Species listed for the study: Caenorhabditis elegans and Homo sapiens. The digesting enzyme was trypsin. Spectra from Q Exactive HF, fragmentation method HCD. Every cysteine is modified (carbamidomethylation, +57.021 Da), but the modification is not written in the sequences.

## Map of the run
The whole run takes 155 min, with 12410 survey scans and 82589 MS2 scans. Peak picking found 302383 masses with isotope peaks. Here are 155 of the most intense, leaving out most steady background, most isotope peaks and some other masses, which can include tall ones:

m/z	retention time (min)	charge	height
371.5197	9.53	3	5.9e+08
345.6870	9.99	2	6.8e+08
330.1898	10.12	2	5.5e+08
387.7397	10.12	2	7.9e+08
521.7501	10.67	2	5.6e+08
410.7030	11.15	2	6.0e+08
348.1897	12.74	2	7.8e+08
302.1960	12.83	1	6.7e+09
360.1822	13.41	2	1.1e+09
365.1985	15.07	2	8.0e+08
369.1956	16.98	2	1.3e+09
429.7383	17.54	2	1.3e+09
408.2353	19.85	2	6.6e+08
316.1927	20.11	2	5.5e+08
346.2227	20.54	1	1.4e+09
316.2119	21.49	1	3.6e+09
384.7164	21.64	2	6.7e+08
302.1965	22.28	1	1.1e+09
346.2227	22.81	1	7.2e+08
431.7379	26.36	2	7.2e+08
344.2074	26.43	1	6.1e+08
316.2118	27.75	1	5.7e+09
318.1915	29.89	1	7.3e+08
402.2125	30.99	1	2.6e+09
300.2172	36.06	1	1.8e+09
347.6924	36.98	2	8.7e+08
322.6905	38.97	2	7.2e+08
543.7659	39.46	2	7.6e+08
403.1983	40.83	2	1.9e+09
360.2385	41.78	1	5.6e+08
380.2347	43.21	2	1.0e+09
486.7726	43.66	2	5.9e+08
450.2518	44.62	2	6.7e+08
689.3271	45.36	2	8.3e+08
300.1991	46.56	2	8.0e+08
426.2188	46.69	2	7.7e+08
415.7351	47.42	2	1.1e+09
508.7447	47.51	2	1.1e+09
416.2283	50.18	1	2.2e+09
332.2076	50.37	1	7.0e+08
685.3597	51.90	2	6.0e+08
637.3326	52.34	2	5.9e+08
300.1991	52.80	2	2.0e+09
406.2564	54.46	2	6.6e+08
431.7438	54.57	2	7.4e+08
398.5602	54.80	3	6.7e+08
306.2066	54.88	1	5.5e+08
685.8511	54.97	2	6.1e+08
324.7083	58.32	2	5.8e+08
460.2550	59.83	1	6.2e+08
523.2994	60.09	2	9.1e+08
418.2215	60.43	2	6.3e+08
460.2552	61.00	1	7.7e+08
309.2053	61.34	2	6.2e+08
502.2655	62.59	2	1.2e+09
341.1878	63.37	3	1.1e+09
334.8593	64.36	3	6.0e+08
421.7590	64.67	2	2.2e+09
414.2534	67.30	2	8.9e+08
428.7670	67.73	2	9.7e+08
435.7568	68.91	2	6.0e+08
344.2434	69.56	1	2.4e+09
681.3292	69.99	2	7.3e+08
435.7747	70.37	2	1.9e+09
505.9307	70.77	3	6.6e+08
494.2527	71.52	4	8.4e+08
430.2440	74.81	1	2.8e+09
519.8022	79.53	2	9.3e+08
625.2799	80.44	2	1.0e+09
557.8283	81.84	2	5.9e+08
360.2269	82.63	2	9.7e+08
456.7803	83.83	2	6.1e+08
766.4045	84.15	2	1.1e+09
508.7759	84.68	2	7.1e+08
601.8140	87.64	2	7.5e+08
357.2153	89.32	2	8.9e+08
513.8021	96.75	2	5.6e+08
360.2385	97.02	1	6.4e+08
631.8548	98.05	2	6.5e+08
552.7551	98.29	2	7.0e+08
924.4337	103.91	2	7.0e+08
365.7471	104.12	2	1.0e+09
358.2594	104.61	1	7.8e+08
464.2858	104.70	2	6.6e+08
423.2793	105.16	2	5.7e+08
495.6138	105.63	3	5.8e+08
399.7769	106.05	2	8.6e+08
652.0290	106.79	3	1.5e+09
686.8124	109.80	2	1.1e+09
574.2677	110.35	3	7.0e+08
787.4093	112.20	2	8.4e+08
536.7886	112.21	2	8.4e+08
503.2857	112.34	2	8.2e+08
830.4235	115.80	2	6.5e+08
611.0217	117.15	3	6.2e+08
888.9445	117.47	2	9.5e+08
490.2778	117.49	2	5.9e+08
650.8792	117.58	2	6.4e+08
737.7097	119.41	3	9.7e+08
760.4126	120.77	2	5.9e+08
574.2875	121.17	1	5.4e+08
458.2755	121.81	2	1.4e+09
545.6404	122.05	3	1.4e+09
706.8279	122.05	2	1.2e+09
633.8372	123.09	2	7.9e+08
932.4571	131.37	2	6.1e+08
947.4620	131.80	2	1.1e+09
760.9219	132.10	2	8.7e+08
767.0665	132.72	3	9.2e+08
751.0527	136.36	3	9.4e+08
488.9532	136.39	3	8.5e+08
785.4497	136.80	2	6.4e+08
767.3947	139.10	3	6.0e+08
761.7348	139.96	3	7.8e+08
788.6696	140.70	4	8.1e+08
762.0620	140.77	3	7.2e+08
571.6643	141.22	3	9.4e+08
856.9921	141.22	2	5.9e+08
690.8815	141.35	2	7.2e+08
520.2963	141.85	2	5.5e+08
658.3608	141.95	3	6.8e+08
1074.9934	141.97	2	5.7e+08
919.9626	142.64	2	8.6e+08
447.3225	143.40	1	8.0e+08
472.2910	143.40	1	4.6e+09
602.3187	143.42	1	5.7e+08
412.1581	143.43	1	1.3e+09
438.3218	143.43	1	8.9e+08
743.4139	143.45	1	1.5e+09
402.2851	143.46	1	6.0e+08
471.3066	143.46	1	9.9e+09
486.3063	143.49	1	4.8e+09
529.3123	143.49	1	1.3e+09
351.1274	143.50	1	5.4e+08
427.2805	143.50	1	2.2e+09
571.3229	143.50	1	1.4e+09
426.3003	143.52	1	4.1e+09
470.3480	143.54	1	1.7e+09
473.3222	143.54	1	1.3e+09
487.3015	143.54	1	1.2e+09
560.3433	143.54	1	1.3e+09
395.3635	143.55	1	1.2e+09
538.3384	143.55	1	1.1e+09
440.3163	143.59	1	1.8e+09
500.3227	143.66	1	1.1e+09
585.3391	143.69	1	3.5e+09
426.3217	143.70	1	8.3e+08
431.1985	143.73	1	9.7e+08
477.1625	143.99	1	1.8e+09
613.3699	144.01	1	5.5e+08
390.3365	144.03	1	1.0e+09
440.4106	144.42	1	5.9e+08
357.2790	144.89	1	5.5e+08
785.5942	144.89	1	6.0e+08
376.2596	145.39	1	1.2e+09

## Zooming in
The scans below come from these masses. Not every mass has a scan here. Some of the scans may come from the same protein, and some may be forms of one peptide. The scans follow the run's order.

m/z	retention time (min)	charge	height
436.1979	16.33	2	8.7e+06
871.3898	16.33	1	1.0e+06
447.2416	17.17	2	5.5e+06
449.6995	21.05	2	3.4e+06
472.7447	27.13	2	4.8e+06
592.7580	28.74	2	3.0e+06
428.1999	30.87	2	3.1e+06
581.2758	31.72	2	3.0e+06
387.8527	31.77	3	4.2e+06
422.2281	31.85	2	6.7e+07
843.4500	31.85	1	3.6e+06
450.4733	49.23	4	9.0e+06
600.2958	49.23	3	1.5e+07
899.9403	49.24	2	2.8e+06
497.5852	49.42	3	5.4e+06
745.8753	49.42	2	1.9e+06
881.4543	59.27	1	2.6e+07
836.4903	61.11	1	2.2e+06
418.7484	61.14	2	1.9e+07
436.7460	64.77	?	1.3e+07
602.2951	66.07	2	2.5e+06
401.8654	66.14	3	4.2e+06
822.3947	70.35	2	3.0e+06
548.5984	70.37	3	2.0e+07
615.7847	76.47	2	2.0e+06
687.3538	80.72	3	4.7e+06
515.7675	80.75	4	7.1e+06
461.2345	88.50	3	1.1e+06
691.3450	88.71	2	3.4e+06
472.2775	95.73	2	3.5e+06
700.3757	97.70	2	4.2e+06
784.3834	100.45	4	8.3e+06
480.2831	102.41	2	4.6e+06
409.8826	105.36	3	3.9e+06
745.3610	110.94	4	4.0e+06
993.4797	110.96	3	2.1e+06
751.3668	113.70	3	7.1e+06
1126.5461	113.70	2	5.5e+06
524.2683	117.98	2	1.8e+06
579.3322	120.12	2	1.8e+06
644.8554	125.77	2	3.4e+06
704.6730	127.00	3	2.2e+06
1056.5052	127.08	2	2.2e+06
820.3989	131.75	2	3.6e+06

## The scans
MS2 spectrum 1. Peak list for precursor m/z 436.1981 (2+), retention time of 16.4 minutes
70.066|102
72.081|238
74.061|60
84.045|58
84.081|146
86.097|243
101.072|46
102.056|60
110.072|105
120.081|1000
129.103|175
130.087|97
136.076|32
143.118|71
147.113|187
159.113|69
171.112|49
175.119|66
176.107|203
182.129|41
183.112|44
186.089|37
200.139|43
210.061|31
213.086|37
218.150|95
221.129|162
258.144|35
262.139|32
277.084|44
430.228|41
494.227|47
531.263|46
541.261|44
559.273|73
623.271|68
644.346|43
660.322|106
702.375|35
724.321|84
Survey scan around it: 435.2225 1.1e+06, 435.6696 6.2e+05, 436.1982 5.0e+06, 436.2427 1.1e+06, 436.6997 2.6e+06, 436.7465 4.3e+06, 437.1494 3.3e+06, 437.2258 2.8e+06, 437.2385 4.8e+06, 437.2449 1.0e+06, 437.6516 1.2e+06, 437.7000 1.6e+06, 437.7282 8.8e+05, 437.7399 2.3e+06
Matched peaks: 147.113 [y1 +K]; 218.150 [y2 +A]; 494.227 [y4 +M[Oxidation]E]; 623.271 [y5 +E]; 724.321 [y6 +T]; 129.103 [y1-H2O]; 130.087 [y1-NH3]; 200.139 [y2-H2O]; 430.228 [y4-CH4SO]; 559.273 [y5-CH4SO]; 660.322 [y6-CH4SO]; 221.129 [a2]; 277.084 [internal-EM[Oxidation]]; 74.061 [imm(T)]; 84.045 [imm(E-H2O)]; 84.081 [imm(K-NH3)]; 102.056 [imm(E)]; 120.081 [imm(F)]
Plausible peptides:
- FTEM[Oxidation]EAK - secure, 99%

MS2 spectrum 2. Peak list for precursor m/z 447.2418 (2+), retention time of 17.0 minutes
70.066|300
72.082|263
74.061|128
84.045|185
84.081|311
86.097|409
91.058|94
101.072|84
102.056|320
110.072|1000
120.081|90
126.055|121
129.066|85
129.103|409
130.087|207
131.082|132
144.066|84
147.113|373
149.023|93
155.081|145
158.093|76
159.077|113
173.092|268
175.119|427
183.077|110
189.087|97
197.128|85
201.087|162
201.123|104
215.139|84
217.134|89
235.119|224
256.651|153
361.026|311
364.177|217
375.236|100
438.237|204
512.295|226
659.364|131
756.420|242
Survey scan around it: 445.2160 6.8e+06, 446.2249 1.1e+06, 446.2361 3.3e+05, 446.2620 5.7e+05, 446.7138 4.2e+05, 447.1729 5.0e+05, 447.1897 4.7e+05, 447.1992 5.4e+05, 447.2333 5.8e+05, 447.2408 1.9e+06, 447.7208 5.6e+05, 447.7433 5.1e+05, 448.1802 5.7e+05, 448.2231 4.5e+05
Matched peaks: 175.119 [y1 +R]; 375.236 [y3 +VT]; 512.295 [y4 +H]; 256.651 [y4 2+]; 659.364 [y5 +F]; 756.420 [y6 +P]; 235.119 [b2 +HP]; 158.093 [y1-NH3]; 364.177 [b3-H2O]; 438.237 [p-H2O 2+]; 201.123 [internal-VT]; 70.066 [imm(P)]; 72.082 [imm(V)]; 74.061 [imm(T)]; 110.072 [imm(H)]; 120.081 [imm(F)]
Plausible peptides:
- HPFHVTR - secure, 99%

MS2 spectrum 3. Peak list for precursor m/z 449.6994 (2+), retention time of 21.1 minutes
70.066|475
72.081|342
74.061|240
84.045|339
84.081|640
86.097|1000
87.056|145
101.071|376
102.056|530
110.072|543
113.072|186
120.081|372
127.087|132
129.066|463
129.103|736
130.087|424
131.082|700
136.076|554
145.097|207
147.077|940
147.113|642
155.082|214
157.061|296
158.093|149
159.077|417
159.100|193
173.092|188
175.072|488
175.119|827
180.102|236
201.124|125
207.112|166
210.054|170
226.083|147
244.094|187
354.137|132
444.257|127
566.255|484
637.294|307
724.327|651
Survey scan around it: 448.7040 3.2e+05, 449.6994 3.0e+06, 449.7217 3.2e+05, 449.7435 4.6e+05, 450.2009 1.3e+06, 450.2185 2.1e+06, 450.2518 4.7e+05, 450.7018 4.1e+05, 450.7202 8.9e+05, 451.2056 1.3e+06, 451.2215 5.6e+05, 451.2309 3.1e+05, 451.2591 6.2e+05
Matched peaks: 175.119 [y1 +R]; 566.255 [y4 +DFE]; 637.294 [y5 +A]; 724.327 [y6 +S]; 175.072 [b2 +SS]; 158.093 [y1-NH3]; 157.061 [b2-H2O]; 244.094 [b3-H2O]; 147.077 [a2]; 84.045 [imm(E-H2O)]; 102.056 [imm(E)]; 120.081 [imm(F)]
Plausible peptides:
- SSSADFER - probable, 85%
- anything else - outside chance, 15%

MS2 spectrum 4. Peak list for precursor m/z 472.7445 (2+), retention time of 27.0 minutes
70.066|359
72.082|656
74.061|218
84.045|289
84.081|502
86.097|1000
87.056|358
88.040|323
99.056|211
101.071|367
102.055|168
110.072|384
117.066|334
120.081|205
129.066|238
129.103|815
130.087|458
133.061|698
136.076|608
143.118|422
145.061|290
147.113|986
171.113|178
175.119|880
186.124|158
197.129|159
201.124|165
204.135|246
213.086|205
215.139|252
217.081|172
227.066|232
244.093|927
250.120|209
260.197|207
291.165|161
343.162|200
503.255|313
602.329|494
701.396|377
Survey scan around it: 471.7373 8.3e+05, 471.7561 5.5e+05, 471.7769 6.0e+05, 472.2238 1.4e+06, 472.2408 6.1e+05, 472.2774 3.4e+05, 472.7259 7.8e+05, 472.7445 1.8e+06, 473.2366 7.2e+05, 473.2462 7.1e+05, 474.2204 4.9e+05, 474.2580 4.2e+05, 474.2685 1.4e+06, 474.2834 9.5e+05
Matched peaks: 175.119 [y1 +R]; 503.255 [y4 +VND]; 602.329 [y5 +V]; 701.396 [y6 +V]; 244.093 [b2 +DQ]; 343.162 [b3 +V]; 227.066 [b2-NH3]; 88.040 [a1]; 72.082 [imm(V)]; 84.045 [imm(Q-NH3)]; 87.056 [imm(N)]; 101.071 [imm(Q)]
Plausible peptides:
- DQVVVNDR - secure, 98%

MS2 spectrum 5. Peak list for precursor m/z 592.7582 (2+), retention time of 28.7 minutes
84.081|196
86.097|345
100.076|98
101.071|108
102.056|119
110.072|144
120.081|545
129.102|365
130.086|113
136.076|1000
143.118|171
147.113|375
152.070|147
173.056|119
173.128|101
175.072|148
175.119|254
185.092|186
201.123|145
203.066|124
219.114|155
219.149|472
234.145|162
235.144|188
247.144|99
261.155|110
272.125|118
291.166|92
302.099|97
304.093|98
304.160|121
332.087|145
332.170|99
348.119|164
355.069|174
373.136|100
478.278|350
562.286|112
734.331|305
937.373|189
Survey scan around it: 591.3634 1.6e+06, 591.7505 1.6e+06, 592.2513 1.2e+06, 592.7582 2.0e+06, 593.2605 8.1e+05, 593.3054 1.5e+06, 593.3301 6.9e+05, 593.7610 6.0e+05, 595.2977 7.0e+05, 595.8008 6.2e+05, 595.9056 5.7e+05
Matched peaks: 147.113 [y1 +K]; 234.145 [y2 +S]; 291.166 [y3 +G]; 937.373 [y9]; 247.144 [b2 +FV]; 129.102 [y1-H2O]; 130.086 [y1-NH3]; 219.149 [a2]; 302.099 [internal-GDE]; 84.081 [imm(K-NH3)]; 102.056 [imm(E)]; 120.081 [imm(F)]
Plausible peptides:
- FVTGDEEDGSK selected as M+1 - uncertain, 50%
- anything else - uncertain, 50%

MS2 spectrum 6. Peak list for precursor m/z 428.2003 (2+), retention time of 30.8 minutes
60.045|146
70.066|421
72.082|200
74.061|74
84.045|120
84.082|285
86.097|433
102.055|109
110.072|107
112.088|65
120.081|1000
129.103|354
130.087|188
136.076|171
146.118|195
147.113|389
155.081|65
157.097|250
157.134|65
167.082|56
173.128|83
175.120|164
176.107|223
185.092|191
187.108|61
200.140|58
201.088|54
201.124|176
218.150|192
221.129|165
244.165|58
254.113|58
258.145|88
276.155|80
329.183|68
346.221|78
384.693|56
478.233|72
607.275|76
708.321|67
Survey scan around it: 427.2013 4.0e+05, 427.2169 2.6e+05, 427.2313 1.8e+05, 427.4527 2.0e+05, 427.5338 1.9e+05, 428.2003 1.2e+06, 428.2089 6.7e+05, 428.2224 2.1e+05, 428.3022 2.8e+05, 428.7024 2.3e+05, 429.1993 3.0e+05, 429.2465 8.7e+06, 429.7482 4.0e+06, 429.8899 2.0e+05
Against scan 1, the neutral mass is about 16.00 Da lighter. Shared peaks include scan 1's y1 and y2. Moved by the same mass: scan 1's y4 to 478.233, y5 to 607.275, y6 to 708.321.
Matched peaks: 147.113 [y1 +K]; 218.150 [y2 +A]; 478.233 [y4 +ME]; 607.275 [y5 +E]; 708.321 [y6 +T]; 129.103 [y1-H2O]; 130.087 [y1-NH3]; 200.140 [y2-H2O]; 201.124 [y2-NH3]; 329.183 [y3-H2O]; 221.129 [a2]; 74.061 [imm(T)]; 84.045 [imm(E-H2O)]; 84.082 [imm(K-NH3)]; 102.055 [imm(E)]; 120.081 [imm(F)]
Plausible peptides:
- FTEMEAK - secure, 99%

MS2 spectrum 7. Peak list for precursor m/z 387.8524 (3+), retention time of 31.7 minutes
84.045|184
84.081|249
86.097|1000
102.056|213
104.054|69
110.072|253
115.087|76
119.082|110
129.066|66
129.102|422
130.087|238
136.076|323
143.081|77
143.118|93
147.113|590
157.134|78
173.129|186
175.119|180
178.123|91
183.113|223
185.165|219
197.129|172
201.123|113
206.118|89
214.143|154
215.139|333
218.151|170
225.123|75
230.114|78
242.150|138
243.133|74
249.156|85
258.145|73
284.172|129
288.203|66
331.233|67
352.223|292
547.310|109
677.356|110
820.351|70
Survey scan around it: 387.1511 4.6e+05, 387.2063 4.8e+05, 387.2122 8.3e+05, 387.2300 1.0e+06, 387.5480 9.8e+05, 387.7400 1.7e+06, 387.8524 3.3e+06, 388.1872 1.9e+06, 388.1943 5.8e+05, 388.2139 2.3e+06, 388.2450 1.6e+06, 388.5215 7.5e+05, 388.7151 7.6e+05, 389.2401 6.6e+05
Matched peaks: 147.113 [y1 +K]; 284.172 [y2 +H]; 820.351 [y6]; 129.102 [y1-H2O]; 130.087 [y1-NH3]; 185.165 [a2]; 84.045 [imm(E-H2O)]; 84.081 [imm(K-NH3)]; 86.097 [imm(L/I)]; 102.056 [imm(E)]; 110.072 [imm(H)]; 136.076 [imm(Y)]
Plausible peptides:
- VLEDYEEHK - probable, 90%

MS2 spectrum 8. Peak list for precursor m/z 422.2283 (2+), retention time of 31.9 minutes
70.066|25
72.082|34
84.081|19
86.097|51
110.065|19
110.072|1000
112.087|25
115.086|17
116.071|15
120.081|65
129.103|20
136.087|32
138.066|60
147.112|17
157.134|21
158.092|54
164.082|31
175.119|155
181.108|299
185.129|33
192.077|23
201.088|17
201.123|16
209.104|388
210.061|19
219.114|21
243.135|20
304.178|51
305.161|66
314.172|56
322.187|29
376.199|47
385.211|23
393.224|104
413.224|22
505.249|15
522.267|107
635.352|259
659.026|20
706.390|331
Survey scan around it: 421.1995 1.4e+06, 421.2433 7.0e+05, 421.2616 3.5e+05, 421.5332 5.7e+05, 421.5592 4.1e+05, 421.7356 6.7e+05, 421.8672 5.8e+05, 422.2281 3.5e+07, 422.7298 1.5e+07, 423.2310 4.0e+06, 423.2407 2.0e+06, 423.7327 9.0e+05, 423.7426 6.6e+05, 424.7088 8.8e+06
Matched peaks: 175.119 [y1 +R]; 393.224 [y3 +AF]; 635.352 [y5 +IE]; 706.390 [y6 +A]; 209.104 [b2 +HA]; 322.187 [b3 +I]; 522.267 [b5 +EA]; 158.092 [y1-NH3]; 305.161 [y2-NH3]; 376.199 [y3-NH3]; 304.178 [b3-H2O]; 181.108 [a2]; 413.224 [p-H2O 2+]; 157.134 [internal-AI-CO]; 185.129 [internal-AI]; 201.088 [internal-EA]; 219.114 [internal-AF]; 243.135 [internal-IE]; 314.172 [internal-AIE]; 385.211 [internal-AIEA]; 86.097 [imm(L/I)]; 110.072 [imm(H)]; 112.087 [imm(R-NH3)]; 120.081 [imm(F)]
Plausible peptides:
- HAIEAFR - secure, 99%

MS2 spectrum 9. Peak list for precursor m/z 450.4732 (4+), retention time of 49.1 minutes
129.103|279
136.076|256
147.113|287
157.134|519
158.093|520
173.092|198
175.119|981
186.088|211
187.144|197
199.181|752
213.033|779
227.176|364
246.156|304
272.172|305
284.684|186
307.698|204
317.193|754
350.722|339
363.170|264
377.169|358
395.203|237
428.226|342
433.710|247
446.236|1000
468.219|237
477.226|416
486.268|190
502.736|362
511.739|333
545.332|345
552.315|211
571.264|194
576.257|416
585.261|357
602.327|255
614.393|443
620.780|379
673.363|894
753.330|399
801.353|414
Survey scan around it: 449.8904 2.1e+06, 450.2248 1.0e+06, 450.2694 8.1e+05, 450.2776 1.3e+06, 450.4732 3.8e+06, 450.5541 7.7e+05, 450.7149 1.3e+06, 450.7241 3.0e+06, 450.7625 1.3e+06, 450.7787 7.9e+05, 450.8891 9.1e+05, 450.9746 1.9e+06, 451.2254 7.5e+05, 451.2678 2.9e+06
Matched peaks: 175.119 [y1 +R]; 246.156 [y2 +A]; 317.193 [y3 +A]; 446.236 [y4 +E]; 395.203 [y11 3+]; 753.330 [b6]; 377.169 [b6 2+]; 433.710 [b7 2+ +L]; 477.226 [b8 2+ +S]; 585.261 [b10 2+ +SE]; 620.780 [b11 2+ +A]; 158.093 [y1-NH3]; 428.226 [y4-H2O]; 468.219 [b8-H2O 2+]; 511.739 [b9-H2O 2+]; 576.257 [b10-H2O 2+]
Plausible peptides:
- SNEREHLSSEALEAAR - secure, 99%

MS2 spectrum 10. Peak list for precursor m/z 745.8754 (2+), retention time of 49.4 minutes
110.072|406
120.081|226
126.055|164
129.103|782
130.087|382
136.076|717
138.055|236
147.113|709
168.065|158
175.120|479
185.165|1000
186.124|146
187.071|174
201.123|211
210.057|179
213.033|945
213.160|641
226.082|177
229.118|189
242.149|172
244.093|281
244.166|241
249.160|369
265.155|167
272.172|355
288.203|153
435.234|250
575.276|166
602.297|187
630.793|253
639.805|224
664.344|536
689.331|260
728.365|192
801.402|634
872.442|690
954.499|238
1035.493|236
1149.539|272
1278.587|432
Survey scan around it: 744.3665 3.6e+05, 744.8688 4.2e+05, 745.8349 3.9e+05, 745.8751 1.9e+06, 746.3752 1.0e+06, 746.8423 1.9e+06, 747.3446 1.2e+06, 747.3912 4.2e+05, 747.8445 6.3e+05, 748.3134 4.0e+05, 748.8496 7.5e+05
Matched peaks: 175.120 [y1 +R]; 272.172 [y2 +P]; 435.234 [y3 +Y]; 664.344 [y5 +TQ]; 801.402 [y6 +H]; 872.442 [y7 +A]; 1035.493 [y8 +Y]; 1149.539 [y9 +N]; 575.276 [y9 2+]; 1278.587 [y10 +E]; 639.805 [y10 2+]; 689.331 [y11 2+ +V]; 213.160 [b2 +IV]; 630.793 [y10-H2O 2+]; 185.165 [a2]; 201.123 [internal-VE-CO]; 226.082 [internal-EN-H2O]; 229.118 [internal-VE]; 244.093 [internal-EN]; 110.072 [imm(H)]; 136.076 [imm(Y)]
Plausible peptides:
- IVENYAHTQYPR - secure, 99%

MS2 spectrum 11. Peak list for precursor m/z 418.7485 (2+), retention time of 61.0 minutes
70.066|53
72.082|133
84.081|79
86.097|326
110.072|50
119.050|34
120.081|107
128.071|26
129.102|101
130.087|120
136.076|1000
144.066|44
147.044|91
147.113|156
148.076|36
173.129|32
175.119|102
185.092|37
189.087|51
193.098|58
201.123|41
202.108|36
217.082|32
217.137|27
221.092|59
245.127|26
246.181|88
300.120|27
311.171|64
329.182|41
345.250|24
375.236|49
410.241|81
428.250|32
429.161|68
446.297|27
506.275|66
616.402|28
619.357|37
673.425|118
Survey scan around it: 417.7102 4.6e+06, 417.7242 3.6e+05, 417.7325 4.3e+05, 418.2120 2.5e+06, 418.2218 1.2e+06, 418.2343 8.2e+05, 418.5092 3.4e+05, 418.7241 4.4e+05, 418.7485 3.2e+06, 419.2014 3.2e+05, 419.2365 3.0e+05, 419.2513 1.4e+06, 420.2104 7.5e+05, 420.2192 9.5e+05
Matched peaks: 147.113 [y1 +K]; 246.181 [y2 +V]; 345.250 [y3 +V]; 446.297 [y4 +T]; 616.402 [y6 +GL]; 673.425 [y7 +G]; 221.092 [b2 +YG]; 129.102 [y1-H2O]; 130.087 [y1-NH3]; 193.098 [a2]; 173.129 [internal-TV-CO]; 201.123 [internal-TV]; 329.182 [internal-GGLT]; 72.082 [imm(V)]; 84.081 [imm(K-NH3)]; 86.097 [imm(L/I)]; 136.076 [imm(Y)]
Plausible peptides:
- YGGLTVVK - secure, 99%

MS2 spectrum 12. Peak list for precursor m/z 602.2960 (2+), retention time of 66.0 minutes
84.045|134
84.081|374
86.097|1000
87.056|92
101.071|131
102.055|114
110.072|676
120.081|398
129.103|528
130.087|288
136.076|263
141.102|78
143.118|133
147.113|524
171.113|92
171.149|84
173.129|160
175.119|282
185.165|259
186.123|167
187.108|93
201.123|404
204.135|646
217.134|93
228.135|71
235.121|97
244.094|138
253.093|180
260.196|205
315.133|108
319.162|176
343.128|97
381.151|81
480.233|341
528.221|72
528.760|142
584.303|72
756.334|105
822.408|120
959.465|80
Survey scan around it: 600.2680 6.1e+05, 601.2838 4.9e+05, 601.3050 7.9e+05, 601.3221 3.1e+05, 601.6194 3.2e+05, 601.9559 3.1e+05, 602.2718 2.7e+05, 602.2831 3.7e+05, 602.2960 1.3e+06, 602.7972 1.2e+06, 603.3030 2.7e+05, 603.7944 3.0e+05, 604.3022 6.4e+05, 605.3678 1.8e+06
Matched peaks: 147.113 [y1 +K]; 204.135 [y2 +G]; 319.162 [y3 +D]; 822.408 [y7]; 959.465 [y8 +H]; 480.233 [y8 2+]; 528.760 [y9 2+ +P]; 129.103 [y1-H2O]; 130.087 [y1-NH3]; 186.123 [y2-H2O]; 187.108 [y2-NH3]; 217.134 [a2]; 235.121 [internal-PH]; 244.094 [internal-DQ]; 253.093 [internal-HD]; 381.151 [internal-HDQ]; 528.221 [internal-HDQF]; 84.045 [imm(Q-NH3)]; 84.081 [imm(K-NH3)]; 86.097 [imm(L/I)]; 101.071 [imm(Q)]; 110.072 [imm(H)]; 120.081 [imm(F)]
Plausible peptides:
- FPHDQFIDGK - secure, 99%

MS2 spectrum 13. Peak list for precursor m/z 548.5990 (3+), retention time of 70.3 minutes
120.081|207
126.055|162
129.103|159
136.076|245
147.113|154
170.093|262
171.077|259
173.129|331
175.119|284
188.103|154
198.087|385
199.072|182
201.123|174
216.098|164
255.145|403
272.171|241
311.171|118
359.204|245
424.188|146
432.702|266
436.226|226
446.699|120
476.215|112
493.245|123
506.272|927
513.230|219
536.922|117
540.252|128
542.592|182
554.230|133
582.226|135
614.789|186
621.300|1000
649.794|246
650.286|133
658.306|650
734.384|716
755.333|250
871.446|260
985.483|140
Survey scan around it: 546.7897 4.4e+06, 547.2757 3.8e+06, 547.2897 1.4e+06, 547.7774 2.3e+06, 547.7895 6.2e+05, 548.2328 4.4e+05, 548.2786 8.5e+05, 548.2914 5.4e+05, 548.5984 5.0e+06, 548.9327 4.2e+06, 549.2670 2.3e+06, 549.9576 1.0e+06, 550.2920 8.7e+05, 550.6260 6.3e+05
Matched peaks: 175.119 [y1 +R]; 272.171 [y2 +P]; 359.204 [y3 +S]; 506.272 [y4 +F]; 621.300 [y5 +D]; 734.384 [y6 +I]; 871.446 [y7 +H]; 436.226 [y7 2+]; 985.483 [y8 +N]; 493.245 [y8 2+]; 614.789 [y10 2+ +DQ]; 658.306 [y11 2+ +S]; 216.098 [b2 +QS]; 255.145 [y2-NH3]; 649.794 [y11-NH3 2+]; 198.087 [b2-H2O]; 199.072 [b2-NH3]; 311.171 [b3-H2O]; 513.230 [b5-H2O]; 755.333 [b7-H2O]; 446.699 [b8-H2O 2+]; 188.103 [a2]; 542.592 [p-H2O 3+]; 173.129 [internal-SI-CO]; 201.123 [internal-SI]; 120.081 [imm(F)]
Plausible peptides:
- QSISDQNHIDFSPR - secure, 99%

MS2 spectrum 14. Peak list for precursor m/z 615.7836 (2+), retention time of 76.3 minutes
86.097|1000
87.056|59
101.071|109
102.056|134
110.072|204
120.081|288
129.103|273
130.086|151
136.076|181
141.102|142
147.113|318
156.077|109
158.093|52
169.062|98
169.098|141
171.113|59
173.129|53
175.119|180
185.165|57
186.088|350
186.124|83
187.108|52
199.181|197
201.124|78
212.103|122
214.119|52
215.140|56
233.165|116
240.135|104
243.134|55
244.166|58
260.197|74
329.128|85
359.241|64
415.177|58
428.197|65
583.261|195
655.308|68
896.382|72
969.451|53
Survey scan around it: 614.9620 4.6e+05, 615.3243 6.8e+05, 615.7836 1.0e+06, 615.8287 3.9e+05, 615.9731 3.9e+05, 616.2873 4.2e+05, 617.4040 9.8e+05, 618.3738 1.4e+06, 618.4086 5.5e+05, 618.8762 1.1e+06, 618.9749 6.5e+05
Matched peaks: 156.077 [y1 +H]; 415.177 [y3 +CV]; 583.261 [y5 +PA]; 186.088 [b2 +AN]; 169.062 [b2-NH3]; 158.093 [a2]; 329.128 [internal-PAC]; 428.197 [internal-PACV]; 87.056 [imm(N)]; 110.072 [imm(H)]; 120.081 [imm(F)]
Plausible peptides:
- ANVDTFPACVH - favoured, 65%
- anything else - outside chance, 35%

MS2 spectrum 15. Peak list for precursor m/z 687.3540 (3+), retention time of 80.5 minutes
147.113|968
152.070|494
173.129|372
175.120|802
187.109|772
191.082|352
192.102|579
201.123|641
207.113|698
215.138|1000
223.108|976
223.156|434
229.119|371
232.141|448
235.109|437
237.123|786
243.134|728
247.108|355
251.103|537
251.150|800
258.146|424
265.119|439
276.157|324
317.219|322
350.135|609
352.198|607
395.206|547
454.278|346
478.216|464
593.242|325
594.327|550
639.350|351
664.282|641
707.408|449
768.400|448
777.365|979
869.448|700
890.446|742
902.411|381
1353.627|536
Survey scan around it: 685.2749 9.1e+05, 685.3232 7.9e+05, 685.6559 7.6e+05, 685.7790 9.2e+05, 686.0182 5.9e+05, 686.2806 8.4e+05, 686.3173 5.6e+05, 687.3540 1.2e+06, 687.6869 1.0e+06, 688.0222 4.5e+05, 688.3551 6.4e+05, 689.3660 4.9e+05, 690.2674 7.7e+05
Matched peaks: 147.113 [y1 +K]; 317.219 [y3 +GL]; 454.278 [y4 +H]; 768.400 [y7 +ENA]; 869.448 [y8 +T]; 243.134 [b2 +IE]; 594.327 [b5 +TIH]; 707.408 [b6 +L]; 215.138 [a2]; 352.198 [internal-TIH]
Plausible peptides:
- IETIHLPDNGTTENAHGLK - secure, 99%

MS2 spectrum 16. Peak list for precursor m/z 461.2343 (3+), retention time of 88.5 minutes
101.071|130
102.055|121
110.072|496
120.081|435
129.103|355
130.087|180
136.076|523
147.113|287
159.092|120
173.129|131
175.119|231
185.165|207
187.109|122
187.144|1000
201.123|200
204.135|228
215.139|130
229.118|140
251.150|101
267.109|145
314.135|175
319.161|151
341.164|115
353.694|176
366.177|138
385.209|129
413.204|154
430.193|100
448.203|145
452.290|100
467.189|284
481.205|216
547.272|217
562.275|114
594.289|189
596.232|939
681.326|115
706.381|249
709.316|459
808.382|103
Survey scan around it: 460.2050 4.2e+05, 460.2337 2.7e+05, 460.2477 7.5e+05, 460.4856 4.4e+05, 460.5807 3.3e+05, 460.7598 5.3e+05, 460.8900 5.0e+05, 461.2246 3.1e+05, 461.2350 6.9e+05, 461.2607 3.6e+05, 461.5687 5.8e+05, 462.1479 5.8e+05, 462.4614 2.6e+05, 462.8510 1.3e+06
Matched peaks: 147.113 [y1 +K]; 204.135 [y2 +G]; 319.161 [y3 +D]; 448.203 [y4 +E]; 547.272 [y5 +V]; 129.103 [y1-H2O]; 130.087 [y1-NH3]; 187.109 [y2-NH3]; 430.193 [y4-H2O]; 102.055 [imm(E)]; 136.076 [imm(Y)]
Plausible peptides:
- KDDLYSIVEDGK - probable, 90%

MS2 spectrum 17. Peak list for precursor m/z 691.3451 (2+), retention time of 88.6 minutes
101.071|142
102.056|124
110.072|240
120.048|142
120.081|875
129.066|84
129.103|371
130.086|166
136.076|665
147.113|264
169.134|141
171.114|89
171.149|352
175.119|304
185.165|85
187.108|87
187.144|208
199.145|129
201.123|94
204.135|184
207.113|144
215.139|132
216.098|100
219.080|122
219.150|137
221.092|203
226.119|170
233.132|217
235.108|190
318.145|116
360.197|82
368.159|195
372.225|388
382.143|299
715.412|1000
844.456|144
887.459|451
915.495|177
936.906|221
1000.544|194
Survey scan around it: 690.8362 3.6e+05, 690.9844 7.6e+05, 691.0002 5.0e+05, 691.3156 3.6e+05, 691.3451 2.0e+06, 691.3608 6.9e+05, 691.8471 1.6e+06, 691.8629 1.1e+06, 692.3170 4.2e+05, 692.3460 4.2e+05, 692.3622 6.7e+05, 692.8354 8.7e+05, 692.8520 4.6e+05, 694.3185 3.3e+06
Matched peaks: 147.113 [y1 +K]; 204.135 [y2 +G]; 129.103 [y1-H2O]; 130.086 [y1-NH3]; 187.108 [y2-NH3]; 226.119 [b2-H2O]; 102.056 [imm(E)]; 136.076 [imm(Y)]
Plausible peptides:
- KDDLYSIVEDGK - uncertain, 60%
- anything else - uncertain, 40%

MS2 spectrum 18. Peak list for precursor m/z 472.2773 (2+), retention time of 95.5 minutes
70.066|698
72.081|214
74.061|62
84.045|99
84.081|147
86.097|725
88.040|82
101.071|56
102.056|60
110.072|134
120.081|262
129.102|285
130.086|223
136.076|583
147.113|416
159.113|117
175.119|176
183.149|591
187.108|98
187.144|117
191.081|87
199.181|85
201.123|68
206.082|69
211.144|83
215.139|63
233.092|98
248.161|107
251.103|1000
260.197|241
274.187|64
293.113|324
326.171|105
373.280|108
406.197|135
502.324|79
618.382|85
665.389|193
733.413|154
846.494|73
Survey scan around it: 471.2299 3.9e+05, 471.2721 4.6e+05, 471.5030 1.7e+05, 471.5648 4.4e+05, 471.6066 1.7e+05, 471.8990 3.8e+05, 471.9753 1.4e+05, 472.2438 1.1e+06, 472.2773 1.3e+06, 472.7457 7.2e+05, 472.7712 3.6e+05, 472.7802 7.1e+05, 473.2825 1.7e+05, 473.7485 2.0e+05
Matched peaks: 147.113 [y1 +K]; 618.382 [y5]; 733.413 [y6 +D]; 846.494 [y7 +L]; 211.144 [b2 +PL]; 326.171 [b3 +D]; 129.102 [y1-H2O]; 130.086 [y1-NH3]; 183.149 [a2]; 70.066 [imm(P)]; 74.061 [imm(T)]; 84.045 [imm(E-H2O)]; 84.081 [imm(K-NH3)]; 86.097 [imm(L/I)]; 88.040 [imm(D)]; 102.056 [imm(E)]
Plausible peptides:
- PLDETLKK - uncertain, 50%
- PIDLGSLTK - outside chance, 20%
- anything else - outside chance, 30%

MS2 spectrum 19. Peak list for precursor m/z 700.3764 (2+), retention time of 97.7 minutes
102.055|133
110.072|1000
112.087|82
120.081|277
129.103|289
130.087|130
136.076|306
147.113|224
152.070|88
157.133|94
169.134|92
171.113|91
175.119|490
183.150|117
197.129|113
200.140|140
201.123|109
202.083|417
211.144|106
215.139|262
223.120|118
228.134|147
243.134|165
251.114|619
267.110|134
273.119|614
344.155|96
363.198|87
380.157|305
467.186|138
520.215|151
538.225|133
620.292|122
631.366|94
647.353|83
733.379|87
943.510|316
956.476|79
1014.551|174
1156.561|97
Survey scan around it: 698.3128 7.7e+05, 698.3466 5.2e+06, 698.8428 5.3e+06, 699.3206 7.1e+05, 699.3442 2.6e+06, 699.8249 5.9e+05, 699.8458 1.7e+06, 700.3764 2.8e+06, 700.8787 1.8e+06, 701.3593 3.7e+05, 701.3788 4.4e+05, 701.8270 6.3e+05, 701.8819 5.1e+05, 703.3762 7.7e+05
Matched peaks: 147.113 [y1 +K]; 620.292 [y6]; 733.379 [y7 +I]; 943.510 [y9 +PI]; 1014.551 [y10 +A]; 202.083 [b2 +SN]; 273.119 [b3 +A]; 129.103 [y1-H2O]; 130.087 [y1-NH3]; 200.140 [y2-H2O]; 201.123 [y2-NH3]; 102.055 [imm(E)]
Plausible peptides:
- SNAIAPIISAEDAK - secure, 99%

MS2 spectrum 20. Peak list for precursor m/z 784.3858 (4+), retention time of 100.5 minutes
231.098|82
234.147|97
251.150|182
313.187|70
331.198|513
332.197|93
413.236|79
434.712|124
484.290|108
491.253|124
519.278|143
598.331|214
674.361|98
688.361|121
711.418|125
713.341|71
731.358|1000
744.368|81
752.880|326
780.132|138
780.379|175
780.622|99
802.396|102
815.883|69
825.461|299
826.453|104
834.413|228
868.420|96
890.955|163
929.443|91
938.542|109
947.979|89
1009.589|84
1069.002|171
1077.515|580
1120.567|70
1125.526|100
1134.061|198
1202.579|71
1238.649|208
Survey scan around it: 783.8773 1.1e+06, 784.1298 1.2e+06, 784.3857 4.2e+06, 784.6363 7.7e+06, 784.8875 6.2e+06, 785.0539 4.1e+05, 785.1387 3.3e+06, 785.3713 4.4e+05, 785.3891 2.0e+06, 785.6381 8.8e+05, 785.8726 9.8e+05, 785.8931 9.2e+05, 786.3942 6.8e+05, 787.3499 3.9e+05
Matched peaks: 234.147 [y2 +SK]; 331.198 [y3 +P]; 519.278 [y5 +ST]; 731.358 [y7 +PD]; 868.420 [y8 +H]; 434.712 [y8 2+]; 491.253 [y9 2+ +L]; 815.883 [y15 2+]; 484.290 [b4]; 598.331 [b5 +N]; 711.418 [b6 +I]; 825.461 [b7 +N]; 413.236 [b7 2+]; 938.542 [b8 +I]; 1009.589 [b9 +A]; 1238.649 [b11 +ND]; 688.361 [b12 2+ +H]; 752.880 [b13 2+ +E]; 834.413 [b14 2+ +Y]; 890.955 [b15 2+ +L]; 947.979 [b16 2+ +N]; 1077.515 [b19 2+ +SGD]; 1134.061 [b20 2+ +L]; 1202.579 [b21 2+ +H]; 313.187 [y3-H2O]; 713.341 [y7-H2O]; 744.368 [b13-NH3 2+]; 1069.002 [b19-NH3 2+]; 780.132 [p-NH3 4+]; 251.150 [internal-LH]; 780.379 [p-NH3 4+ M+1]
Plausible peptides:
- REVVNINIANDHEYLNSGDLHPDSTPSK - secure, 99%

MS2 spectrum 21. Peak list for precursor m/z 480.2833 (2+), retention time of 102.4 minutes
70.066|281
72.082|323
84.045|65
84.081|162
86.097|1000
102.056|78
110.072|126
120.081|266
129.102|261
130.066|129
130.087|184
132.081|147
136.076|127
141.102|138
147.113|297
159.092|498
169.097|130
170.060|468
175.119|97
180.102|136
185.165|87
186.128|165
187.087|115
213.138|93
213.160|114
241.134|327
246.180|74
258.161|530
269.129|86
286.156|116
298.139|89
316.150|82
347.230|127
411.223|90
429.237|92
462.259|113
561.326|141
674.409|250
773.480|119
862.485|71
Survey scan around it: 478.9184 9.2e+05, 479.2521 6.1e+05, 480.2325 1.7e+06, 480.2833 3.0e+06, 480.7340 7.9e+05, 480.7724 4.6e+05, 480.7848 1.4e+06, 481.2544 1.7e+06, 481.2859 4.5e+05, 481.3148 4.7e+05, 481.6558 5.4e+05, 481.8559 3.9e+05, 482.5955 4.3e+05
Matched peaks: 147.113 [y1 +K]; 246.180 [y2 +V]; 347.230 [y3 +T]; 462.259 [y4 +D]; 561.326 [y5 +V]; 674.409 [y6 +I]; 773.480 [y7 +V]; 286.156 [b2 +WV]; 129.102 [y1-H2O]; 130.087 [y1-NH3]; 258.161 [a2]; 185.165 [internal-VI-CO]; 213.160 [internal-VI]; 298.139 [internal-VDT-H2O]; 316.150 [internal-VDT]; 429.237 [internal-IVDT]; 72.082 [imm(V)]; 84.081 [imm(K-NH3)]; 86.097 [imm(L/I)]; 159.092 [imm(W)]
Plausible peptides:
- WVIVDTVK - secure, 99%

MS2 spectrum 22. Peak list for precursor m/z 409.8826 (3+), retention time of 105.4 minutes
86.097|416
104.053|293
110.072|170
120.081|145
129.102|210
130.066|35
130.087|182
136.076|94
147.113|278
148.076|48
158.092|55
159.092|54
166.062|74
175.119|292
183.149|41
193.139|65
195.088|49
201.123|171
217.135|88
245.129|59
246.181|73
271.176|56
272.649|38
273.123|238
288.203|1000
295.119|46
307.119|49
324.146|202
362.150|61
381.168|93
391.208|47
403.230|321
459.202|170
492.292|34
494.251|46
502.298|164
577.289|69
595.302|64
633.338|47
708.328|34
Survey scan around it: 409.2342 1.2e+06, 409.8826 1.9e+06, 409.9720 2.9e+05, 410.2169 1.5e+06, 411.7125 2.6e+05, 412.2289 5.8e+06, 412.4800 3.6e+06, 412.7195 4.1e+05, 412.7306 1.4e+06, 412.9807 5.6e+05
Matched peaks: 175.119 [y1 +R]; 288.203 [y2 +I]; 403.230 [y3 +D]; 502.298 [y4 +V]; 633.338 [y5 +M]; 324.146 [b2 +WH]; 381.168 [b3 +G]; 494.251 [b4 +L]; 595.302 [b5 +T]; 158.092 [y1-NH3]; 271.176 [y2-NH3]; 577.289 [b5-H2O]; 708.328 [b6-H2O]; 195.088 [internal-HG]; 86.097 [imm(L/I)]; 104.053 [imm(M)]; 110.072 [imm(H)]; 159.092 [imm(W)]
Plausible peptides:
- WHGLTMVDIR - secure, 99%

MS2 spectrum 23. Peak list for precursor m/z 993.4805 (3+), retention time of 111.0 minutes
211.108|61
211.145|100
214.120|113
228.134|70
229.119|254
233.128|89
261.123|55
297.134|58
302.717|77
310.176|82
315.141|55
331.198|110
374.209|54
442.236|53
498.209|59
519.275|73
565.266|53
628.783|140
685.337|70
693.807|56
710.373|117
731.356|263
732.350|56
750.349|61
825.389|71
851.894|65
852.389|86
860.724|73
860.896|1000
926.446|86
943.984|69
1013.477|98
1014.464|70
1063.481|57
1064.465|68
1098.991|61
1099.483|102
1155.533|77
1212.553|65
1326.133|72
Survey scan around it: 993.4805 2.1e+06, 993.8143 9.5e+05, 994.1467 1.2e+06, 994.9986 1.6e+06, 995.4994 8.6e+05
Relative to scan 20, this peptide measures about 156.09 Da lighter. Recurring here: scan 20's y3, y5 and y7. Moved by the same mass: scan 20's b5 to 442.236 (b4 here).
Matched peaks: 331.198 [y3 +PSK]; 519.275 [y5 +ST]; 731.356 [y7 +PD]; 1063.481 [y19 2+]; 1098.991 [y20 2+ +A]; 1155.533 [y21 2+ +I]; 1212.553 [y22 2+ +N]; 1326.133 [y24 2+ +NI]; 229.119 [b2 +EV]; 442.236 [b4 +VN]; 211.108 [b2-H2O]; 310.176 [b3-H2O]; 1099.483 [y20 2+ M+1]
Plausible peptides:
- EVVNINIANDHEYLNSGDLHPDSTPSK - probable, 90%

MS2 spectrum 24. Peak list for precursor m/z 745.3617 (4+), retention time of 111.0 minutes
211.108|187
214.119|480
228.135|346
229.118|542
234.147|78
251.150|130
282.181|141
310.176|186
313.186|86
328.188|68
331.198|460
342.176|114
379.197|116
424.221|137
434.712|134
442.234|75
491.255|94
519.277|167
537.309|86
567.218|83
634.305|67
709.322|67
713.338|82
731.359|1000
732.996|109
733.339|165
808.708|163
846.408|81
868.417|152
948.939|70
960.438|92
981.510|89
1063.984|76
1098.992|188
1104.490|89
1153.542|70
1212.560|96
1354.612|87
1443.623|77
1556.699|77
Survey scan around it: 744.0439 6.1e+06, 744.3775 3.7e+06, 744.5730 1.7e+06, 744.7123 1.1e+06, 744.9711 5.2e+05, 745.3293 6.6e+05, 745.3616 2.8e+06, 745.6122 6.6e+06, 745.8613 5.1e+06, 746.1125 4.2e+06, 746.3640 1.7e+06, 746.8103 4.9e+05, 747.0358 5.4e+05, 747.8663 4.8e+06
The same neutral mass as scan 23, in a different charge state and at about the same time. The peaks in common include that scan's b2, b4, y3, y5, y7, y20 2+ and y22 2+.
Matched peaks: 234.147 [y2 +SK]; 331.198 [y3 +P]; 519.277 [y5 +ST]; 634.305 [y6 +D]; 731.359 [y7 +P]; 868.417 [y8 +H]; 434.712 [y8 2+]; 981.510 [y9 +L]; 491.255 [y9 2+]; 1153.542 [y11 +GD]; 1354.612 [y13 +NS]; 948.939 [y17 2+]; 709.322 [y19 3+ +ND]; 1098.992 [y20 2+ +A]; 732.996 [y20 3+]; 1212.560 [y22 2+ +NI]; 808.708 [y22 3+]; 846.408 [y23 3+ +I]; 229.118 [b2 +EV]; 328.188 [b3 +V]; 442.234 [b4 +N]; 313.186 [y3-H2O]; 713.338 [y7-H2O]; 211.108 [b2-H2O]; 310.176 [b3-H2O]; 424.221 [b4-H2O]; 537.309 [b5-H2O]; 214.119 [internal-VN]; 228.135 [internal-NI]; 251.150 [internal-LH]; 342.176 [internal-NIN]
Plausible peptides:
- EVVNINIANDHEYLNSGDLHPDSTPSK - secure, 99%

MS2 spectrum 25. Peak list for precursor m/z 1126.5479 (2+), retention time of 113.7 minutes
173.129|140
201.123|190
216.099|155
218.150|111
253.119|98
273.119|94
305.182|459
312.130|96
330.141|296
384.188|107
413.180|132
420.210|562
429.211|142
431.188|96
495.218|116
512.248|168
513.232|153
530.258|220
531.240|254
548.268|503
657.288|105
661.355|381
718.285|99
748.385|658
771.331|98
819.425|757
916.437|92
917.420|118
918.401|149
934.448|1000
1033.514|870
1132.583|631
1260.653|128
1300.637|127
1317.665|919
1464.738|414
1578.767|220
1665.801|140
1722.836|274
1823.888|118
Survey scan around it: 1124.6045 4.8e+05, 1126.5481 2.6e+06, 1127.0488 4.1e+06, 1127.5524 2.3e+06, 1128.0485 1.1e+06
Matched peaks: 218.150 [y2 +AK]; 305.182 [y3 +S]; 420.210 [y4 +D]; 548.268 [y5 +Q]; 661.355 [y6 +L]; 748.385 [y7 +S]; 819.425 [y8 +A]; 934.448 [y9 +D]; 1033.514 [y10 +V]; 1132.583 [y11 +V]; 1260.653 [y12 +Q]; 1317.665 [y13 +G]; 1464.738 [y14 +F]; 1578.767 [y15 +N]; 1665.801 [y16 +S]; 1722.836 [y17 +G]; 1823.888 [y18 +T]; 201.123 [b2 +VT]; 429.211 [b5 +GGN]; 530.258 [b6 +T]; 531.240 [y5-NH3]; 916.437 [y9-H2O]; 512.248 [b6-H2O]; 513.232 [b6-NH3]; 657.288 [b8-NH3]; 771.331 [b9-NH3]; 917.420 [b10-H2O]; 918.401 [b10-NH3]; 1300.637 [b14-H2O]; 173.129 [a2]; 216.099 [internal-NT]; 273.119 [internal-GNT]; 330.141 [internal-TGGN]
Plausible peptides:
- VTGGNTGSNFGQVVDASLQDSAK - secure, 99%

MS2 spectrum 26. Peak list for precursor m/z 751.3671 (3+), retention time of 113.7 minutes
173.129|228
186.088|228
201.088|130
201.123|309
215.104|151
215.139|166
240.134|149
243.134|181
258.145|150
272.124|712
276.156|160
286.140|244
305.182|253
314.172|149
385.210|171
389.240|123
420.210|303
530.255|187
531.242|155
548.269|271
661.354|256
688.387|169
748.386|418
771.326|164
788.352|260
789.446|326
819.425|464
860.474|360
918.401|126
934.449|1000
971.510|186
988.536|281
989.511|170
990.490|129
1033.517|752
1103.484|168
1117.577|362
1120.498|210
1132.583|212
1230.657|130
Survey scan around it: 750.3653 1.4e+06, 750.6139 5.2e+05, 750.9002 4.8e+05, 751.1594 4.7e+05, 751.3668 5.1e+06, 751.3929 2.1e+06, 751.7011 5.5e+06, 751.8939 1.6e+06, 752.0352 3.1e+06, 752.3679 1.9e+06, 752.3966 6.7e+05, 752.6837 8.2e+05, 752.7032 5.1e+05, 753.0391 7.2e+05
The same neutral mass as scan 25, in a different charge state and at about the same time. The peaks in common include that scan's y4, y5, y6, y7, y8, y9, y10 and y11.
Matched peaks: 305.182 [y3 +SAK]; 420.210 [y4 +D]; 548.269 [y5 +Q]; 661.354 [y6 +L]; 748.386 [y7 +S]; 819.425 [y8 +A]; 934.449 [y9 +D]; 1033.517 [y10 +V]; 1132.583 [y11 +V]; 201.123 [b2 +VT]; 258.145 [b3 +G]; 530.255 [b6 +GNT]; 788.352 [b9 +GSN]; 1120.498 [b12 +FGQ]; 531.242 [y5-NH3]; 240.134 [b3-H2O]; 771.326 [b9-NH3]; 918.401 [b10-NH3]; 1103.484 [b12-NH3]; 173.129 [a2]; 186.088 [internal-GQ]; 215.104 [internal-VD]; 286.140 [internal-VDA]; 314.172 [internal-VVD]; 385.210 [internal-VVDA]
Plausible peptides:
- VTGGNTGSNFGQVVDASLQDSAK - secure, 99%

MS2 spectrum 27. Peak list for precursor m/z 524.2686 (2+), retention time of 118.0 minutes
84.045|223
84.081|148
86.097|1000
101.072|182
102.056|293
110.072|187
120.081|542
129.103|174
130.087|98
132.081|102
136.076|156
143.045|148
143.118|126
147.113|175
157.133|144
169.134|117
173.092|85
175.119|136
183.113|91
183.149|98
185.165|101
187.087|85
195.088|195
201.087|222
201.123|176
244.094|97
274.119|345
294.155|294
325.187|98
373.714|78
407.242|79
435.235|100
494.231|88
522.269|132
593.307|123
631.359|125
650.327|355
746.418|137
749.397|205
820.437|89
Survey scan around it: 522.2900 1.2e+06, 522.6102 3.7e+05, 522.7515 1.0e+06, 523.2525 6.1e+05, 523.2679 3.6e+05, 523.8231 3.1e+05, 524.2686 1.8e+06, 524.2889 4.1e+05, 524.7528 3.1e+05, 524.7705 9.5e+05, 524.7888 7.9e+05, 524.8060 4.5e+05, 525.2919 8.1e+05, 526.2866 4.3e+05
Matched peaks: 147.113 [y1 +K]; 325.187 [y5 2+]; 746.418 [y6 +P]; 373.714 [y6 2+]; 129.103 [y1-H2O]; 130.087 [y1-NH3]; 494.231 [b4-H2O]; 274.119 [a2]; 84.045 [imm(Q-NH3)]; 84.081 [imm(K-NH3)]; 86.097 [imm(L/I)]; 101.072 [imm(Q)]; 120.081 [imm(F)]
Plausible peptides:
- DWPLNFQK - uncertain, 55%
- anything else - uncertain, 45%

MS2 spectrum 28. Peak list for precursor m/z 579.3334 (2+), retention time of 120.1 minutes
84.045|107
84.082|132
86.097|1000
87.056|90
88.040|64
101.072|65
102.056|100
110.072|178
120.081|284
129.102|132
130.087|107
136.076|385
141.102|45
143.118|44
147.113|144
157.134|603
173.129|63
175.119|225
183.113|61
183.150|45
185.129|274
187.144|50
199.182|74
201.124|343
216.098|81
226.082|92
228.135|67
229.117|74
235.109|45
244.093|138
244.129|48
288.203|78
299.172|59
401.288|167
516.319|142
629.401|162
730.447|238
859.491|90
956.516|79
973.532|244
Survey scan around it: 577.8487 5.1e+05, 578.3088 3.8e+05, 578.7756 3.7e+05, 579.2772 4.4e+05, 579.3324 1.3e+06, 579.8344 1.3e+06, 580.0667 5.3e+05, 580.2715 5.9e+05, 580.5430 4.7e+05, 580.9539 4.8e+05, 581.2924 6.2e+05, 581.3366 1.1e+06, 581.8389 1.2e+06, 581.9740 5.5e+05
Matched peaks: 175.119 [y1 +R]; 288.203 [y2 +L]; 401.288 [y3 +I]; 516.319 [y4 +D]; 629.401 [y5 +L]; 730.447 [y6 +T]; 859.491 [y7 +E]; 973.532 [y8 +N]; 185.129 [b2 +AL]; 299.172 [b3 +N]; 157.134 [a2]; 201.124 [internal-LD-CO]; 216.098 [internal-NE-CO]; 226.082 [internal-NE-H2O]; 228.135 [internal-LN]; 229.117 [internal-LD]; 244.093 [internal-NE]; 84.045 [imm(E-H2O)]; 86.097 [imm(L/I)]; 87.056 [imm(N)]; 88.040 [imm(D)]; 102.056 [imm(E)]
Plausible peptides:
- ALNETLDILR - secure, 99%

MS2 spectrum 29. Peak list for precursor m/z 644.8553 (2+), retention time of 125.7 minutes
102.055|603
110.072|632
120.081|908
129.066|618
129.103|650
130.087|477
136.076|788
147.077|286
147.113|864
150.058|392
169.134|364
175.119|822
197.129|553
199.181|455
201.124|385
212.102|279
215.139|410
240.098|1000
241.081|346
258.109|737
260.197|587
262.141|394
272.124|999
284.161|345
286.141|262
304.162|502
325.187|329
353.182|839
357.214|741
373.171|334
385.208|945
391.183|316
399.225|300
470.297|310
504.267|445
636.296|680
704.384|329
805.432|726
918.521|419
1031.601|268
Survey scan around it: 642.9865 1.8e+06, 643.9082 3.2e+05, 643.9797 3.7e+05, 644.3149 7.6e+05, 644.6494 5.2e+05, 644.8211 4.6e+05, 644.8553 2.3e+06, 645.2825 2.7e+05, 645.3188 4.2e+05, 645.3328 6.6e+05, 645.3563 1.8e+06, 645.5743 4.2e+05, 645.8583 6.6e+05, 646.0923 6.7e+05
Matched peaks: 147.113 [y1 +K]; 262.141 [y2 +D]; 391.183 [y3 +E]; 504.267 [y4 +I]; 704.384 [y6 +SI]; 805.432 [y7 +T]; 918.521 [y8 +L]; 1031.601 [y9 +L]; 258.109 [b2 +EQ]; 129.103 [y1-H2O]; 130.087 [y1-NH3]; 373.171 [y3-H2O]; 240.098 [b2-H2O]; 241.081 [b2-NH3]; 353.182 [b3-H2O]; 102.055 [a1]
Plausible peptides:
- EQLLTSIIEDK - secure, 99%

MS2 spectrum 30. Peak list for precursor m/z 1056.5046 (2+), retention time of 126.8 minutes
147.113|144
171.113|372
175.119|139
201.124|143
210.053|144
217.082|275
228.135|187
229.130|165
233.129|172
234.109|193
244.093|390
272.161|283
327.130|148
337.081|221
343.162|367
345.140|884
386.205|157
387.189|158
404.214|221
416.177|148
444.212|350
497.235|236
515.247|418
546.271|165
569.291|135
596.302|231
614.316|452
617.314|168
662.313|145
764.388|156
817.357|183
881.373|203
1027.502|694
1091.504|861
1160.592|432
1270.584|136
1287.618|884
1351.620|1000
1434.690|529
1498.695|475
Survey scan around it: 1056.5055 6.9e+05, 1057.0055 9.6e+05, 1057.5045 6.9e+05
Matched peaks: 147.113 [y1 +K]; 404.214 [y3 +EQ]; 881.373 [y7]; 1091.504 [y9 +PL]; 1351.620 [y11 +PY]; 1498.695 [y12 +F]; 171.113 [b2 +AV]; 272.161 [b3 +T]; 387.189 [b4 +D]; 515.247 [b5 +Q]; 614.316 [b6 +V]; 386.205 [y3-H2O]; 1027.502 [y9-CH4SO]; 1287.618 [y11-CH4SO]; 1434.690 [y12-CH4SO]; 497.235 [b5-H2O]; 596.302 [b6-H2O]; 201.124 [internal-VT]; 217.082 [internal-TD]; 228.135 [internal-QV]; 244.093 [internal-DQ]; 327.130 [internal-TDQ-H2O]; 343.162 [internal-DQV]; 345.140 [internal-TDQ]; 444.212 [internal-VTDQ]
Plausible peptides:
- AVTDQVFPYPLNM[Oxidation]TDEQK - secure, 99%

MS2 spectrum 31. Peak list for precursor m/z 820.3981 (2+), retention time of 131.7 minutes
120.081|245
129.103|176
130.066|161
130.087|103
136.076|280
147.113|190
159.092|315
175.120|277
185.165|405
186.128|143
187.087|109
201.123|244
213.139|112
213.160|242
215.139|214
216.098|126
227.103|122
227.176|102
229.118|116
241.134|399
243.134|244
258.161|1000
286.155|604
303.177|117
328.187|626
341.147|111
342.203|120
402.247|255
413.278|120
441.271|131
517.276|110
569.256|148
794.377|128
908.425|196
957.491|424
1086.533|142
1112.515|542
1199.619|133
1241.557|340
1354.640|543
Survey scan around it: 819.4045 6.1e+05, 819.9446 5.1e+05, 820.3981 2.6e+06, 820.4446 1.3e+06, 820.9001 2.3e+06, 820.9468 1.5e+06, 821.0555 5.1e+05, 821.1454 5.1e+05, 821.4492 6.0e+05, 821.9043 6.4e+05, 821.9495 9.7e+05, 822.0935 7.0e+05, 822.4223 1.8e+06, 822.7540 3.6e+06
Matched peaks: 175.120 [y1 +R]; 303.177 [y2 +Q]; 402.247 [y3 +V]; 517.276 [y4 +D]; 794.377 [y6 +NY]; 908.425 [y7 +N]; 1112.515 [y9 +GF]; 1241.557 [y10 +E]; 1354.640 [y11 +L]; 286.155 [b2 +WV]; 258.161 [a2]; 185.165 [internal-VL-CO]; 213.160 [internal-VL]; 215.139 [internal-LE-CO]; 243.134 [internal-LE]; 342.203 [internal-VLE]; 120.081 [imm(F)]; 136.076 [imm(Y)]; 159.092 [imm(W)]
Plausible peptides:
- WVLEGFNNYDVQR - secure, 99%

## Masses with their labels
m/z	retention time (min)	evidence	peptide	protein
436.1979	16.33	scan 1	FTEM[Oxidation]EAK	F14E5.2
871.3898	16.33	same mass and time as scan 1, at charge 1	FTEM[Oxidation]EAK	F14E5.2
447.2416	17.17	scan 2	HPFHVTR	rpl-10L
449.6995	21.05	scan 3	SSSADFER	acdh-12
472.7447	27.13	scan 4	DQVVVNDR	W03G11.3
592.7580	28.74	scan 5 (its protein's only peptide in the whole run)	FVTGDEEDGSK selected as M+1 (uncertain)	clc-6, if the peptide is right (rests on one peptide)
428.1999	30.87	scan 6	FTEMEAK	F14E5.2
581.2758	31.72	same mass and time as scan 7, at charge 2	VLEDYEEHK	mct-3
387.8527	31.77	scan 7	VLEDYEEHK	mct-3
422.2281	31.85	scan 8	HAIEAFR	rpl-10L
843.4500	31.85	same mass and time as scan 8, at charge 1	HAIEAFR	rpl-10L
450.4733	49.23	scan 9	SNEREHLSSEALEAAR	rpl-10L
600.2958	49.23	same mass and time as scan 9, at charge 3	SNEREHLSSEALEAAR	rpl-10L
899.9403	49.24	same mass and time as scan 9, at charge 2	SNEREHLSSEALEAAR	rpl-10L
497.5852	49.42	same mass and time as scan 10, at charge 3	IVENYAHTQYPR	Phosphatidylinositol transfer protein N-terminal domain-containing protein (Q965T2)
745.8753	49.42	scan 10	IVENYAHTQYPR	Phosphatidylinositol transfer protein N-terminal domain-containing protein (Q965T2)
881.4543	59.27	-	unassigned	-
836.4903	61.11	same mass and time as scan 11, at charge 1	YGGLTVVK	C6 domain-containing protein (A0A4V0IJ83)
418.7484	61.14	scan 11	YGGLTVVK	C6 domain-containing protein (A0A4V0IJ83)
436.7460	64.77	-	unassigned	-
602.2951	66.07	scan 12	FPHDQFIDGK	alh-3
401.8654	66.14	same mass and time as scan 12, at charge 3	FPHDQFIDGK	alh-3
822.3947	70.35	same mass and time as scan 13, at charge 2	QSISDQNHIDFSPR	F14E5.2
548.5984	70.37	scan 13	QSISDQNHIDFSPR	F14E5.2
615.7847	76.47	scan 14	ANVDTFPACVH (uncertain)	rpl-10L, if the peptide is right
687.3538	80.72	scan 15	IETIHLPDNGTTENAHGLK	Phosphatidylinositol transfer protein N-terminal domain-containing protein (Q965T2)
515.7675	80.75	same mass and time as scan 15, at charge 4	IETIHLPDNGTTENAHGLK	Phosphatidylinositol transfer protein N-terminal domain-containing protein (Q965T2)
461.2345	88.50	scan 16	KDDLYSIVEDGK	a variant or close relative of Domain of unknown function WSN domain-containing protein (U4PFG4)
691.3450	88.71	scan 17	KDDLYSIVEDGK (uncertain)	a variant or close relative of Domain of unknown function WSN domain-containing protein (U4PFG4), if the peptide is right
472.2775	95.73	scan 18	PLDETLKK (uncertain)	-
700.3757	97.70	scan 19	SNAIAPIISAEDAK	cyk-3
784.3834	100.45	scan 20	REVVNINIANDHEYLNSGDLHPDSTPSK	Phosphatidylinositol transfer protein N-terminal domain-containing protein (Q965T2)
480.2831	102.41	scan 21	WVIVDTVK	alh-3
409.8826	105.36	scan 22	WHGLTMVDIR	Phosphatidylinositol transfer protein N-terminal domain-containing protein (Q965T2)
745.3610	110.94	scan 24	EVVNINIANDHEYLNSGDLHPDSTPSK	Phosphatidylinositol transfer protein N-terminal domain-containing protein (Q965T2)
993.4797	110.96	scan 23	EVVNINIANDHEYLNSGDLHPDSTPSK	Phosphatidylinositol transfer protein N-terminal domain-containing protein (Q965T2)
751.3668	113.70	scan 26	VTGGNTGSNFGQVVDASLQDSAK	acdh-12
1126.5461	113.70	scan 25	VTGGNTGSNFGQVVDASLQDSAK	acdh-12
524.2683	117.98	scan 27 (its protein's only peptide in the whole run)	DWPLNFQK (uncertain)	lgl-1, if the peptide is right (rests on one peptide)
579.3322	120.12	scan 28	ALNETLDILR	klp-12
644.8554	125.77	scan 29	EQLLTSIIEDK	klp-12
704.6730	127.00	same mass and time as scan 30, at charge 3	AVTDQVFPYPLNM[Oxidation]TDEQK	acdh-12
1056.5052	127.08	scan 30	AVTDQVFPYPLNM[Oxidation]TDEQK	acdh-12
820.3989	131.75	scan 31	WVLEGFNNYDVQR	C05C8.1

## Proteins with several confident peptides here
- Scans 1, 6 and 13: 2 peptides of Golgi apparatus protein 1 homolog (F14E5.2, Q19459). These scans cover residues 625-631 and 936-949 of its 1149 residues.
- Scans 2, 8 and 9: 3 peptides of Large ribosomal subunit protein uL16 (rpl-10L, Q09533). These scans cover residues 54-69, 92-98 and 147-153 of its 214 residues. Scan 14 may belong here too.
- Scans 3, 25, 26 and 30: 3 peptides of Very long-chain specific acyl-CoA dehydrogenase, mitochondrial (acdh-12, Q19057). These scans cover residues 51-68, 470-492 and 551-558 of its 613 residues.
- Scans 10, 15, 20, 22, 23 and 24: 5 peptides of Phosphatidylinositol transfer protein N-terminal domain-containing protein (CELE_Y54F10AR.1, Q965T2). These scans cover residues 117-135, 142-169, 210-221 and 237-246 of its 270 residues.
- Scans 12 and 21: 2 peptides of 10-formyltetrahydrofolate dehydrogenase (alh-3, G5ECV9). These scans cover residues 296-303 and 426-435 of its 908 residues.
- Scans 28 and 29: 2 peptides of Kinesin-like protein klp-12 (klp-12, G5EGS3). These scans cover residues 428-437 and 1009-1019 of its 1605 residues.